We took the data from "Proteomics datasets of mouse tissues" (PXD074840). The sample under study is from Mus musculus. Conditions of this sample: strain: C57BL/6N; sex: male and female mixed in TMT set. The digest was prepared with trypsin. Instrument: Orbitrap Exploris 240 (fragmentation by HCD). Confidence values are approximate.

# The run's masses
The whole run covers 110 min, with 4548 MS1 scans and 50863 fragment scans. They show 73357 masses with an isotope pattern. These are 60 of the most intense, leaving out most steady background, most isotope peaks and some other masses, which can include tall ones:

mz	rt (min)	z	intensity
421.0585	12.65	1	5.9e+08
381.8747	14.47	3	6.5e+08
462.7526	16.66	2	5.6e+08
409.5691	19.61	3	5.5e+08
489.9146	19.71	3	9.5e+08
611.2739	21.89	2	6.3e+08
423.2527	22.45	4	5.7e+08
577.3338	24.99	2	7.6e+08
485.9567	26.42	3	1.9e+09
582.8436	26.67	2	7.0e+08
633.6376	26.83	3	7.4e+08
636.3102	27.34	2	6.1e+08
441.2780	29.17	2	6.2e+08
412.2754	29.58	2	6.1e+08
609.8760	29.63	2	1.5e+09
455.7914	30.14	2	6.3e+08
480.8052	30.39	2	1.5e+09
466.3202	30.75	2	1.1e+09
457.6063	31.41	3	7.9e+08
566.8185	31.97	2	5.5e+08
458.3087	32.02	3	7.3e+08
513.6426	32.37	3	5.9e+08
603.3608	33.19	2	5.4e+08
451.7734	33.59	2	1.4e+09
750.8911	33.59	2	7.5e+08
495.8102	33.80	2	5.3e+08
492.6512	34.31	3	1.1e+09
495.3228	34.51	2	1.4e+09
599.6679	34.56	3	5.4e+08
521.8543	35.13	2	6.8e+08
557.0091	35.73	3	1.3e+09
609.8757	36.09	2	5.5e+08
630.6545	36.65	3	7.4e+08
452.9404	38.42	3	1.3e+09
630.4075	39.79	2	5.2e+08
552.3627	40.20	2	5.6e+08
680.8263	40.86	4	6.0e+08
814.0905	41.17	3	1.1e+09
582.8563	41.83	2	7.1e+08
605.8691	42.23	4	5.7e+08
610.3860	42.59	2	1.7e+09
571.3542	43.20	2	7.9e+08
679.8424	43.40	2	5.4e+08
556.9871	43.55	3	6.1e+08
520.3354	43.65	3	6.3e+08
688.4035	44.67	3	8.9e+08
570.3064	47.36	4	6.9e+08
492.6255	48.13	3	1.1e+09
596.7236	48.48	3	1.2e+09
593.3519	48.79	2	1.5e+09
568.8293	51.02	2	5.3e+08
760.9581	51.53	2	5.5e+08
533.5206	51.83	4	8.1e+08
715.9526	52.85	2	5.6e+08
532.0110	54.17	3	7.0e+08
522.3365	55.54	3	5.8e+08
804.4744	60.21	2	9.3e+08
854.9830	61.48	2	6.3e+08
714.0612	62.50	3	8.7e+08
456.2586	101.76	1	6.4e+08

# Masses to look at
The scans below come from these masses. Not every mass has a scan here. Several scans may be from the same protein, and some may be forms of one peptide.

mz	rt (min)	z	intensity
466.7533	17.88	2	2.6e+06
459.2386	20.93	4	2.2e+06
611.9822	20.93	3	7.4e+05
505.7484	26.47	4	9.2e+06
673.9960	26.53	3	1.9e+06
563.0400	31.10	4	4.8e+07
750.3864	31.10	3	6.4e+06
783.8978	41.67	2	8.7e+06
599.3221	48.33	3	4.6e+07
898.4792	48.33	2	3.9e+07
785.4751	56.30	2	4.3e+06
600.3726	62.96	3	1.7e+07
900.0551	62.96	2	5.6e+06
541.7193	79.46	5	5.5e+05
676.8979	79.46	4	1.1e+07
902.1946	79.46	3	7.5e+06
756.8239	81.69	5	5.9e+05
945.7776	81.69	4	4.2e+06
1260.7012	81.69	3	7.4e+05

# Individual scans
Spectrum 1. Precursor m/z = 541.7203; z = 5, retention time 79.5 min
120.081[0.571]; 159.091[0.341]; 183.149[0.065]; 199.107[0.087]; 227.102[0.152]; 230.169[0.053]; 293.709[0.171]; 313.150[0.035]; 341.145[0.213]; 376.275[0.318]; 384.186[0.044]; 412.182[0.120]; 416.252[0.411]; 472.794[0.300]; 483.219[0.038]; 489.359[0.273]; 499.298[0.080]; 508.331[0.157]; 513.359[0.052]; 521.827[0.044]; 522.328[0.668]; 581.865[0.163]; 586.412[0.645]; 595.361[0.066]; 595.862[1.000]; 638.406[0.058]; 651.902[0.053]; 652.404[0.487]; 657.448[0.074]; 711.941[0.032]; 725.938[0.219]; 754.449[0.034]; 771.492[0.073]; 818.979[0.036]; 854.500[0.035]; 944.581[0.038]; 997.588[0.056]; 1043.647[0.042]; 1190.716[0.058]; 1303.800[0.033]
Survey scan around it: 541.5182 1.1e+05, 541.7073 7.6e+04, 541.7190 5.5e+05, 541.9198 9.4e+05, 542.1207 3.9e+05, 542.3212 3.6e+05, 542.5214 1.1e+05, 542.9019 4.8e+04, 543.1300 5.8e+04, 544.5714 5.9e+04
Possible peptides:
1. (+229.16)-K(+229.16)EDLVFIFWAPENAPLK(+229.16) (prob. 0.99)
From: Cofilin-1 (Cfl1, P18760)
Explained peaks: 120.081 Imm-F, 159.091 Imm-W, 199.107 int. PE-CO, 227.102 int. PE, 230.169 whole tag, 293.709 y3^2+, 341.145 int. PEN, 376.275 y1, 412.182 int. APEN, 416.252 b3^2+, 472.794 b4^2+, 489.359 y2, 499.298 y7^2+, 522.328 b5^2+, 586.412 y3, 595.862 b6^2+, 652.404 b7^2+, 657.448 y4, 725.938 b8^2+, 771.492 y5, 818.979 b9^2+, 854.500 b10^2+, 944.581 b4, 997.588 y7, 1043.647 b5, 1190.716 b6, 1303.800 b7

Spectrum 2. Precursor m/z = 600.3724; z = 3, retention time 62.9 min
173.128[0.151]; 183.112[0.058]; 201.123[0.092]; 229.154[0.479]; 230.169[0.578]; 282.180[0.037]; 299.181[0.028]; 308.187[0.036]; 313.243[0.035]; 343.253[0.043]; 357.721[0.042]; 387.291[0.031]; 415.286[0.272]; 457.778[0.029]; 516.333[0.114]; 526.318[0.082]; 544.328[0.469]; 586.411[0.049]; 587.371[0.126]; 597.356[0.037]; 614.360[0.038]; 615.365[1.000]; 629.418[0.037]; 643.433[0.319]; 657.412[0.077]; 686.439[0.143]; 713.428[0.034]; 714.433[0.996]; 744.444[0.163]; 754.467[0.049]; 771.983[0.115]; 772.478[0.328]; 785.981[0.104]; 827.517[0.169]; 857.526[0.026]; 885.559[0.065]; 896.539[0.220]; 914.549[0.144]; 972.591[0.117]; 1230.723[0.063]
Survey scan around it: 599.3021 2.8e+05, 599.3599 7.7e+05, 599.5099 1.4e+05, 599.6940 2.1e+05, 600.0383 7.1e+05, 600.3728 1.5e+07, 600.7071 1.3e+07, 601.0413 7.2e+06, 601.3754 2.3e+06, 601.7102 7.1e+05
Possible peptides:
1. (+229.16)-LGGSAVISLEGK(+229.16)PL (prob. 0.99)
From: Cofilin-1 (Cfl1, P18760)
Explained peaks: 173.128 int. IS-CO, 183.112 int. IS-H2O, 201.123 int. IS, 229.154 y2, 230.169 whole tag, 343.253 b1, 387.291 int. GK(+229.16)-CO, 415.286 int. GK(+229.16), 516.333 a4, 526.318 b4-H2O, 544.328 b4, 586.411 y3, 587.371 a5, 597.356 b5-H2O, 615.365 b5, 643.433 y4, 657.412 int. LEGK(+229.16), 686.439 a6, 714.433 b6, 754.467 y5-H2O, 772.478 y5, 785.981 b12^2+, 827.517 b7, 885.559 y6, 896.539 b8-H2O, 914.549 b8, 972.591 y7

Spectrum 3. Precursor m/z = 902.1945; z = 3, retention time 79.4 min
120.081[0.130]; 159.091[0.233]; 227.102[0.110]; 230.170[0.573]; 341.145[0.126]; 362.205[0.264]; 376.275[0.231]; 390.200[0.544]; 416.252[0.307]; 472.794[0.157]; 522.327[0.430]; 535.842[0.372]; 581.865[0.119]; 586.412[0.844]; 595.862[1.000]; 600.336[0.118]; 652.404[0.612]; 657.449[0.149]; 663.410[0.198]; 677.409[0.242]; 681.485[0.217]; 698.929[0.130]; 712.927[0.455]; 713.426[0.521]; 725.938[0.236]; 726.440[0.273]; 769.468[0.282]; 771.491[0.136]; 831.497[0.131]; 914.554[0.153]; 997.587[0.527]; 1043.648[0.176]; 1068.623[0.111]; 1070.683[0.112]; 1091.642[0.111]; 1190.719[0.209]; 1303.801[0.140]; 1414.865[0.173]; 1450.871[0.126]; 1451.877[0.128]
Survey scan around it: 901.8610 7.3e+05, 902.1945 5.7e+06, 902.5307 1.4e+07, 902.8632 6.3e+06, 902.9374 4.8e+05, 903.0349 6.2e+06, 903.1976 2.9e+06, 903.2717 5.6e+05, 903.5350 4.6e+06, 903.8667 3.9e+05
The same neutral mass as scan 1, at another charge and at about the same time. Recurring here: that scan's b7, b7^2+, b8^2+, y1, y3, y4, y5 and y7.
Possible peptides:
1. (+229.16)-K(+229.16)EDLVFIFWAPENAPLK(+229.16) (prob. 0.99)
From: Cofilin-1 (Cfl1, P18760)
Explained peaks: 120.081 Imm-F, 159.091 Imm-W, 227.102 int. PE, 230.170 whole tag, 341.145 int. PEN, 376.275 y1, 416.252 b3^2+, 472.794 b4^2+, 522.327 b5^2+, 586.412 y3, 595.862 b6^2+, 652.404 b7^2+, 657.449 y4, 725.938 b8^2+, 726.440 b8^2+ 13C, 771.491 y5, 831.497 b3, 997.587 y7, 1043.648 b5, 1068.623 y8, 1190.719 b6, 1303.801 b7, 1450.871 b8, 1451.877 b8 13C

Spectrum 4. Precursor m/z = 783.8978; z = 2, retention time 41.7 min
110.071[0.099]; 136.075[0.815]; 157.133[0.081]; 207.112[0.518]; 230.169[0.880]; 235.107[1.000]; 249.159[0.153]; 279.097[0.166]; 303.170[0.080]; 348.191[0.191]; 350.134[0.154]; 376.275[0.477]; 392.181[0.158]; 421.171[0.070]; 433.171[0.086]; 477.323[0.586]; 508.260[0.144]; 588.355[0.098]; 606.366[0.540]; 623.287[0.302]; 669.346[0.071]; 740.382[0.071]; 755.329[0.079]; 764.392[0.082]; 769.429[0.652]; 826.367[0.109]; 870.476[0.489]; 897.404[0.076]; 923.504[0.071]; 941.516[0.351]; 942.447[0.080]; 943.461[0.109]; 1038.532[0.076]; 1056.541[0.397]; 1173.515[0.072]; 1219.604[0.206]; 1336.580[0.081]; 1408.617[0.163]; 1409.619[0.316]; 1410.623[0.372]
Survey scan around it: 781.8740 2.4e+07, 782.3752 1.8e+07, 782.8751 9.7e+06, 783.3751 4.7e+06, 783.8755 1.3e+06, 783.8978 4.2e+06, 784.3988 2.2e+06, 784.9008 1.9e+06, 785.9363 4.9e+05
Possible peptides:
1. YALYDATYETK(+229.16) (prob. 0.99)
From: Cofilin-1 (Cfl1, P18760) (or a close relative)
Explained peaks: 136.075 Imm-Y, 207.112 a2, 230.169 whole tag, 235.107 b2, 279.097 int. YD, 348.191 b3, 350.134 int. YDA, 376.275 y1, 392.181 int. LYD, 477.323 y2, 588.355 y3-H2O, 606.366 y3, 769.429 y4, 870.476 y5, 923.504 y6-H2O, 941.516 y6, 1038.532 y7-H2O, 1056.541 y7, 1173.515 b10-H2O, 1219.604 y8

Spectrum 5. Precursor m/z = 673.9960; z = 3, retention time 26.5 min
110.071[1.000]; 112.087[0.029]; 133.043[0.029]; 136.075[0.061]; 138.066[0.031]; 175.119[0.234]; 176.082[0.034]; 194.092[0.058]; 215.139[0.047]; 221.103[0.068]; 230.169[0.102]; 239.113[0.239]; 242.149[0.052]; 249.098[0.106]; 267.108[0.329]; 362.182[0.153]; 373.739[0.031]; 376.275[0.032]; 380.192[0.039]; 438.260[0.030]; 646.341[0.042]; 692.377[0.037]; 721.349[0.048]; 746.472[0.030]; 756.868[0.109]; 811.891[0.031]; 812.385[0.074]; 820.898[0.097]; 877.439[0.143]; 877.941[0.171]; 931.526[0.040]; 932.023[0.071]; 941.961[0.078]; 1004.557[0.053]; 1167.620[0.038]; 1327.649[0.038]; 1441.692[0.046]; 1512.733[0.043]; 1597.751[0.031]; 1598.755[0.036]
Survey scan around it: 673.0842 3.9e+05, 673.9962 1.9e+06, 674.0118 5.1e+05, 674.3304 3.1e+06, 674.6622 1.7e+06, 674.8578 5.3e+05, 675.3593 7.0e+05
Possible peptides:
1. HELQANC(+57.02)YEEVK(+229.16)DR (prob. 0.99)
From: Cofilin-1 (Cfl1, P18760)
Explained peaks: 110.071 Imm-H, 112.087 Imm-R-NH3, 133.043 Imm-C(cam), 136.075 Imm-Y, 175.119 y1, 230.169 whole tag, 239.113 a2, 242.149 int. LQ, 249.098 b2-H2O, 267.108 b2, 362.182 b3-H2O, 373.739 y4^2+, 380.192 b3, 438.260 y5^2+, 721.349 y9^2+, 746.472 y4, 756.868 y10^2+, 811.891 y11-H2O^2+, 812.385 y11-NH3^2+, 820.898 y11^2+, 877.439 y12^2+, 877.941 y12^2+ 13C, 941.961 y13^2+, 1004.557 y6, 1167.620 y7, 1327.649 y8, 1441.692 y9, 1512.733 y10

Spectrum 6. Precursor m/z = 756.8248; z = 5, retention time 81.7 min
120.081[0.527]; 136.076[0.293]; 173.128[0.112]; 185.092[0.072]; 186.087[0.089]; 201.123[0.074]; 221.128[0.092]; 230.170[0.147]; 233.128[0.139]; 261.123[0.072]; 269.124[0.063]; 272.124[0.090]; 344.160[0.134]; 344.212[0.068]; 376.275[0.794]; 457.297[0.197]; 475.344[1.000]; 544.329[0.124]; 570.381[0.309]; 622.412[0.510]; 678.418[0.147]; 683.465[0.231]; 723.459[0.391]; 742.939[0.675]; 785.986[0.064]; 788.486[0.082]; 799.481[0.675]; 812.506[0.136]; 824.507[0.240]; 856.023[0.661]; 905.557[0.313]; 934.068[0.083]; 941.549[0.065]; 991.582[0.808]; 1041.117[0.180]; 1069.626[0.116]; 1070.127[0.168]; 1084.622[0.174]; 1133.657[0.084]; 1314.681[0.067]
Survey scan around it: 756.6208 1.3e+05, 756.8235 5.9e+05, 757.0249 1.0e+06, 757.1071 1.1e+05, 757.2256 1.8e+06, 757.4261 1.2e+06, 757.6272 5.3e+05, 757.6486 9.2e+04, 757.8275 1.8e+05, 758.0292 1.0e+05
Possible peptides:
1. (+229.16)-NIILEEGK(+229.16)EILVGDVGQTVDDPYTTFVK(+229.16) (prob. 0.99)
From: Cofilin-1 (Cfl1, P18760)
Explained peaks: 120.081 Imm-F, 136.076 Imm-Y, 173.128 int. TV-CO, 186.087 int. GQ, 201.123 int. TV, 230.170 whole tag, 233.128 int. PY-CO, 261.123 int. PY, 272.124 int. VGD, 344.212 b1, 376.275 y1, 457.297 b2, 475.344 y2, 544.329 int. EGK(+229.16), 570.381 b3, 622.412 y3, 678.418 b8^2+, 683.465 b4, 723.459 y4, 742.939 b9^2+, 799.481 b10^2+, 812.506 b5, 824.507 y5, 856.023 b11^2+, 905.557 b12^2+, 934.068 b13^2+, 941.549 b6, 991.582 b14^2+, 1041.117 b15^2+, 1069.626 b16^2+, 1070.127 b16^2+ 13C, 1084.622 y7, 1133.657 b17^2+, 1314.681 y9

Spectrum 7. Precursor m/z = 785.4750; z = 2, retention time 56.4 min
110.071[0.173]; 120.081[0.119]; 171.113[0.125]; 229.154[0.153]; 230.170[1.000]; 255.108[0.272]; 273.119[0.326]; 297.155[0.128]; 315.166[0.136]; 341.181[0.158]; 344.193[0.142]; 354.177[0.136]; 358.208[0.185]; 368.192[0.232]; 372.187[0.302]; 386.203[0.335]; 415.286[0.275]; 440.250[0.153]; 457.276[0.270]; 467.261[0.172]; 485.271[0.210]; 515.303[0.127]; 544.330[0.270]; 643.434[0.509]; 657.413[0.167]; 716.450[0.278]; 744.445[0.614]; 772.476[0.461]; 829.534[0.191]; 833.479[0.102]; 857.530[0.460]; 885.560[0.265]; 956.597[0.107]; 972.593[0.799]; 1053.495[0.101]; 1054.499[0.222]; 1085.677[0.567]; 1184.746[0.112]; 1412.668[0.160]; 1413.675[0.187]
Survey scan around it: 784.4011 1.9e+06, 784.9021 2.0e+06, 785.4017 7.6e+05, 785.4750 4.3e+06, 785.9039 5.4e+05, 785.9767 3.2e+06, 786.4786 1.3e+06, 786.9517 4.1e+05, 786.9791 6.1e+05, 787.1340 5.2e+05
Against scan 2, the neutral mass is about 229.16 Da lighter. Shared peaks include scan 2's y2, y4, y5, y6 and y7. Shifted by that mass: that scan's b4 to 315.166, b5 to 386.203, b6 to 485.271.
Possible peptides:
1. LGGSAVISLEGK(+229.16)PL (prob. 0.99)
From: Cofilin-1 (Cfl1, P18760)
Explained peaks: 171.113 b2, 229.154 y2, 230.170 whole tag, 273.119 int. GGSA, 297.155 b4-H2O, 315.166 b4, 358.208 a5, 368.192 b5-H2O, 386.203 b5, 457.276 a6, 467.261 b6-H2O, 485.271 b6, 544.330 int. EGK(+229.16), 643.434 y4, 657.413 int. LEGK(+229.16), 772.476 y5, 885.560 y6, 972.593 y7, 1085.677 y8, 1184.746 y9

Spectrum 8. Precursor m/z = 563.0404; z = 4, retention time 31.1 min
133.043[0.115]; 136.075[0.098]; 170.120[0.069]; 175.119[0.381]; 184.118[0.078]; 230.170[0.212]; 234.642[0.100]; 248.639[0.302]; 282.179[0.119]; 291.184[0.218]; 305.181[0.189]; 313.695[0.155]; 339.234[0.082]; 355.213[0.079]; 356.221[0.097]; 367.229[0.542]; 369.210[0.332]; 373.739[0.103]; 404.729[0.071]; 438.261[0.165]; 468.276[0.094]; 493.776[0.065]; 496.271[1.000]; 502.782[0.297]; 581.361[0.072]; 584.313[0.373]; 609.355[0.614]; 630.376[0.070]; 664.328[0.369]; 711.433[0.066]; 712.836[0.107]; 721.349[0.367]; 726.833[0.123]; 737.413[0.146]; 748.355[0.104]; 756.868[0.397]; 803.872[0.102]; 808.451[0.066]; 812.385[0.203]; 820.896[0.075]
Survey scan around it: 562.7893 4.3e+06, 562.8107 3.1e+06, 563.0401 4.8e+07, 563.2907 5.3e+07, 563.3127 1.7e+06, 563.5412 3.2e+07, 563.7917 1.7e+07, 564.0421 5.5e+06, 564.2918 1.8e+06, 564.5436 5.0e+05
Relative to scan 5, this peptide measures about 229.17 Da heavier. Recurring here: scan 5's y1, y4^2+, y5^2+, y9^2+, y10^2+ and y11^2+. Moved by the same mass: that scan's b2 to 496.271, b3 to 609.355.
Possible peptides:
1. (+229.16)-HELQANC(+57.02)YEEVK(+229.16)DR (prob. 0.99)
From: Cofilin-1 (Cfl1, P18760)
Explained peaks: 133.043 Imm-C(cam), 136.075 Imm-Y, 175.119 y1, 184.118 b1^2+, 230.170 whole tag, 248.639 b2^2+, 305.181 b3^2+, 339.234 a1, 367.229 b1, 369.210 b4^2+, 373.739 y4^2+, 404.729 b5^2+, 438.261 y5^2+, 468.276 a2, 493.776 y6-H2O^2+, 496.271 b2, 502.782 y6^2+, 581.361 a3, 584.313 y7^2+, 609.355 b3, 630.376 y3-NH3, 664.328 y8^2+, 712.836 y9-NH3^2+, 721.349 y9^2+, 737.413 b4, 748.355 y10-NH3^2+, 756.868 y10^2+, 808.451 b5, 812.385 y11-NH3^2+, 820.896 y11^2+

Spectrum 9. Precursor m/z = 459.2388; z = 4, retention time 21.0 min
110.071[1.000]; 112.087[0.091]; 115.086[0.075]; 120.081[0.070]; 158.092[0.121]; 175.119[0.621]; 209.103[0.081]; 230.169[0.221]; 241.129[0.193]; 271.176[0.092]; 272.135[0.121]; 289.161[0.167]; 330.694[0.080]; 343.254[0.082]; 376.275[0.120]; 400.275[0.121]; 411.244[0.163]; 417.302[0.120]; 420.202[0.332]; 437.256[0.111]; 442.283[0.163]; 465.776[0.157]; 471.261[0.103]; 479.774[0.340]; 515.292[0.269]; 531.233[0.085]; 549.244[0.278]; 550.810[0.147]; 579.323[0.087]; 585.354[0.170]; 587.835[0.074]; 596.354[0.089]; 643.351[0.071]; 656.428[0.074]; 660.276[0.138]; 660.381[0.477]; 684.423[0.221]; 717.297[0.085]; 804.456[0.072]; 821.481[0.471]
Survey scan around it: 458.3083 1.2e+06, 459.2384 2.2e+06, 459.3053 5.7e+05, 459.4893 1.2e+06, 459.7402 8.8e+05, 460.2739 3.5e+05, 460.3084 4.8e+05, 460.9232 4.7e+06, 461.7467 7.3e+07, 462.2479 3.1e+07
Possible peptides:
1. (+229.16)-LGQGVHHAAGQEMNR (prob. 0.99)
From: Suprabasin (Sbsn, Q8CIT9)
Explained peaks: 110.071 Imm-H, 112.087 Imm-R-NH3, 158.092 y1-NH3, 175.119 y1, 209.103 int. HA, 230.169 whole tag, 272.135 y2-NH3, 289.161 y2, 343.254 b1, 400.275 b2, 411.244 b6^2+, 420.202 y3, 471.261 b7-NH3^2+, 479.774 b7^2+, 515.292 b8^2+, 531.233 y4-H2O, 549.244 y4, 550.810 b9^2+, 579.323 b10^2+, 585.354 b4, 643.351 b11^2+, 656.428 a5, 660.276 y5-NH3, 684.423 b5, 717.297 y6-NH3, 804.456 b6-NH3, 821.481 b6

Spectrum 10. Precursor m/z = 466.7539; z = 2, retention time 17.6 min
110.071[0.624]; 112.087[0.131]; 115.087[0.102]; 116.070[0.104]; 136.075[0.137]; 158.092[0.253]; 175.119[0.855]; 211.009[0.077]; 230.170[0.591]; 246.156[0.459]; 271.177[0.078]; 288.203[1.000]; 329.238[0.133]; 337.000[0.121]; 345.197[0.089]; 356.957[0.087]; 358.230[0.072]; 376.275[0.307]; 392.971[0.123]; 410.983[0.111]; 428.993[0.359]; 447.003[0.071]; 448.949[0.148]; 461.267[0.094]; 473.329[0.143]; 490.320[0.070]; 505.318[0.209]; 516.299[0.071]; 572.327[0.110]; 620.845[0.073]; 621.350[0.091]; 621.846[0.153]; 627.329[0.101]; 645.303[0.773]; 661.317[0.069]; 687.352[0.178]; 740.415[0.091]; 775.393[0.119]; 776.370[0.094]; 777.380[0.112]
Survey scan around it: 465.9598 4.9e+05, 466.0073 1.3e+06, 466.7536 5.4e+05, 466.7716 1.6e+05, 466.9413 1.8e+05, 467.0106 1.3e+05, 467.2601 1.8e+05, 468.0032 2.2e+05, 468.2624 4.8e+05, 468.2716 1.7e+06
Possible peptides:
1. (+229.16)-GADVDAR (prob. 0.90)
From: 60 kDa lysophospholipase (Aspg, A0JNU3)
Explained peaks: 112.087 Imm-R-NH3, 158.092 y1-NH3, 175.119 y1, 230.170 whole tag, 246.156 y2, 358.230 b2, 572.327 b4, 687.352 b5

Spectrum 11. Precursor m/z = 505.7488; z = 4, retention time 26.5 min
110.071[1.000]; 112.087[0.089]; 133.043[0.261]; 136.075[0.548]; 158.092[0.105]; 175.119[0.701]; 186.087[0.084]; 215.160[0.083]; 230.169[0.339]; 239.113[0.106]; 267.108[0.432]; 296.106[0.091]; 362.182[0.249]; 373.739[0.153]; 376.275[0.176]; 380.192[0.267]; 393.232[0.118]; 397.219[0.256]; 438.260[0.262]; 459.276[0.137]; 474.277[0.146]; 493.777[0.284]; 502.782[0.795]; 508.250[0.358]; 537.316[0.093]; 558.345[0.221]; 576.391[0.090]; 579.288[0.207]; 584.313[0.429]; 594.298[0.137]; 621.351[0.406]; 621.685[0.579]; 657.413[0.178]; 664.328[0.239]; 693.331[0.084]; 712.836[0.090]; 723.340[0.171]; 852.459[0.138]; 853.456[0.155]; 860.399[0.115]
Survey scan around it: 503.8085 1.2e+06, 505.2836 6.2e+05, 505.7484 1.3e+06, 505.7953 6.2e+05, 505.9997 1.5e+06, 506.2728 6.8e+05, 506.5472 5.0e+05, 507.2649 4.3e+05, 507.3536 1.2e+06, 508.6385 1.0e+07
Same neutral mass as scan 5, at another charge and at about the same time. The peaks in common include scan 5's b2, b3, y1, y4^2+ and y5^2+.
Possible peptides:
1. HELQANC(+57.02)YEEVK(+229.16)DR (prob. 0.99)
From: Cofilin-1 (Cfl1, P18760)
Explained peaks: 110.071 Imm-H, 112.087 Imm-R-NH3, 133.043 Imm-C(cam), 136.075 Imm-Y, 158.092 y1-NH3, 175.119 y1, 186.087 int. AN, 230.169 whole tag, 239.113 a2, 267.108 b2, 362.182 b3-H2O, 373.739 y4^2+, 380.192 b3, 438.260 y5^2+, 493.777 y6-H2O^2+, 502.782 y6^2+, 508.250 b4, 579.288 b5, 584.313 y7^2+, 664.328 y8^2+, 693.331 b6, 712.836 y9-NH3^2+

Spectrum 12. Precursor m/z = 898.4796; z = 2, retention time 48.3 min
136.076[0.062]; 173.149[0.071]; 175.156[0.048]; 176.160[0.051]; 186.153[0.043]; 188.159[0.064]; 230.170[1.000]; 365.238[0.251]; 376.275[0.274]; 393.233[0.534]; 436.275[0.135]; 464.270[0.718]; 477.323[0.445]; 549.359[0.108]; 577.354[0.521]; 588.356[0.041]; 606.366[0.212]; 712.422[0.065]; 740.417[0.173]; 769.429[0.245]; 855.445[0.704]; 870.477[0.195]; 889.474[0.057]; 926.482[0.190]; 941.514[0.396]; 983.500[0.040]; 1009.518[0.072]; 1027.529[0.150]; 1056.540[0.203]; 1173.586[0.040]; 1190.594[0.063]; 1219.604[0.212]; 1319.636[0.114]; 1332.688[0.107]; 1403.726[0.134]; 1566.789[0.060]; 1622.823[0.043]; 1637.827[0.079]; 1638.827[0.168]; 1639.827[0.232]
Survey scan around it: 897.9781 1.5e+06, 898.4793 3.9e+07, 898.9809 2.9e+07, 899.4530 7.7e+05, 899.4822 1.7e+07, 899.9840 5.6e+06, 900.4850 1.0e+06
Against scan 4, this peptide measures about 229.16 Da heavier. The peaks in common include that scan's y1, y2, y3, y4, y5, y6, y7 and y8. Moved by the same mass: scan 4's b2 to 464.270, b3 to 577.354.
Possible peptides:
1. (+229.16)-YALYDATYETK(+229.16) (prob. 0.99)
From: Cofilin-1 (Cfl1, P18760) (or a close relative)
Explained peaks: 136.076 Imm-Y, 230.170 whole tag, 365.238 a1, 376.275 y1, 393.233 b1, 436.275 a2, 464.270 b2, 477.323 y2, 549.359 a3, 577.354 b3, 588.356 y3-H2O, 606.366 y3, 712.422 a4, 740.417 b4, 769.429 y4, 855.445 b5, 870.477 y5, 889.474 precursor-H2O^2+, 926.482 b6, 941.514 y6, 1009.518 b7-H2O, 1027.529 b7, 1056.540 y7, 1190.594 b8, 1219.604 y8, 1319.636 b9, 1332.688 y9, 1403.726 y10

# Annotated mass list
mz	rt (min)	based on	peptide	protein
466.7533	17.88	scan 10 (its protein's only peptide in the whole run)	(+229.16)-GADVDAR	Aspg (rests on one peptide)
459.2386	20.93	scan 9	(+229.16)-LGQGVHHAAGQEMNR	Sbsn
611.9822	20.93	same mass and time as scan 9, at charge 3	(+229.16)-LGQGVHHAAGQEMNR	Sbsn
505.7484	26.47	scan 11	HELQANC(+57.02)YEEVK(+229.16)DR	Cfl1
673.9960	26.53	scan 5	HELQANC(+57.02)YEEVK(+229.16)DR	Cfl1
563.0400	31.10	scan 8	(+229.16)-HELQANC(+57.02)YEEVK(+229.16)DR	Cfl1
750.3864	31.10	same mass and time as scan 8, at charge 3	(+229.16)-HELQANC(+57.02)YEEVK(+229.16)DR	Cfl1
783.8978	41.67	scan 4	YALYDATYETK(+229.16)	Cfl1 (or a close relative)
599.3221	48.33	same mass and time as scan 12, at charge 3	(+229.16)-YALYDATYETK(+229.16)	Cfl1 (or a close relative)
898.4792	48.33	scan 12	(+229.16)-YALYDATYETK(+229.16)	Cfl1 (or a close relative)
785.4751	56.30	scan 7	LGGSAVISLEGK(+229.16)PL	Cfl1
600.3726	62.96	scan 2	(+229.16)-LGGSAVISLEGK(+229.16)PL	Cfl1
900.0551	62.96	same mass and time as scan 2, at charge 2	(+229.16)-LGGSAVISLEGK(+229.16)PL	Cfl1
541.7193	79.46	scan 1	(+229.16)-K(+229.16)EDLVFIFWAPENAPLK(+229.16)	Cfl1
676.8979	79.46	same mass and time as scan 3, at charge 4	(+229.16)-K(+229.16)EDLVFIFWAPENAPLK(+229.16)	Cfl1
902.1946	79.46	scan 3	(+229.16)-K(+229.16)EDLVFIFWAPENAPLK(+229.16)	Cfl1
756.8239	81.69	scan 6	(+229.16)-NIILEEGK(+229.16)EILVGDVGQTVDDPYTTFVK(+229.16)	Cfl1
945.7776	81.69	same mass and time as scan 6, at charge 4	(+229.16)-NIILEEGK(+229.16)EILVGDVGQTVDDPYTTFVK(+229.16)	Cfl1
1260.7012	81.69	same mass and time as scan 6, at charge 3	(+229.16)-NIILEEGK(+229.16)EILVGDVGQTVDDPYTTFVK(+229.16)	Cfl1

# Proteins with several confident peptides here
- Scans 1, 2, 3, 4, 5, 6, 7, 8, 11 and 12: 5 peptides of Cofilin-1 (Cfl1, P18760). These scans cover residues 46-73, 82-92, 96-112, 133-146 and 153-166 of its 166 residues. 1 of the peptides could also come from a close relative.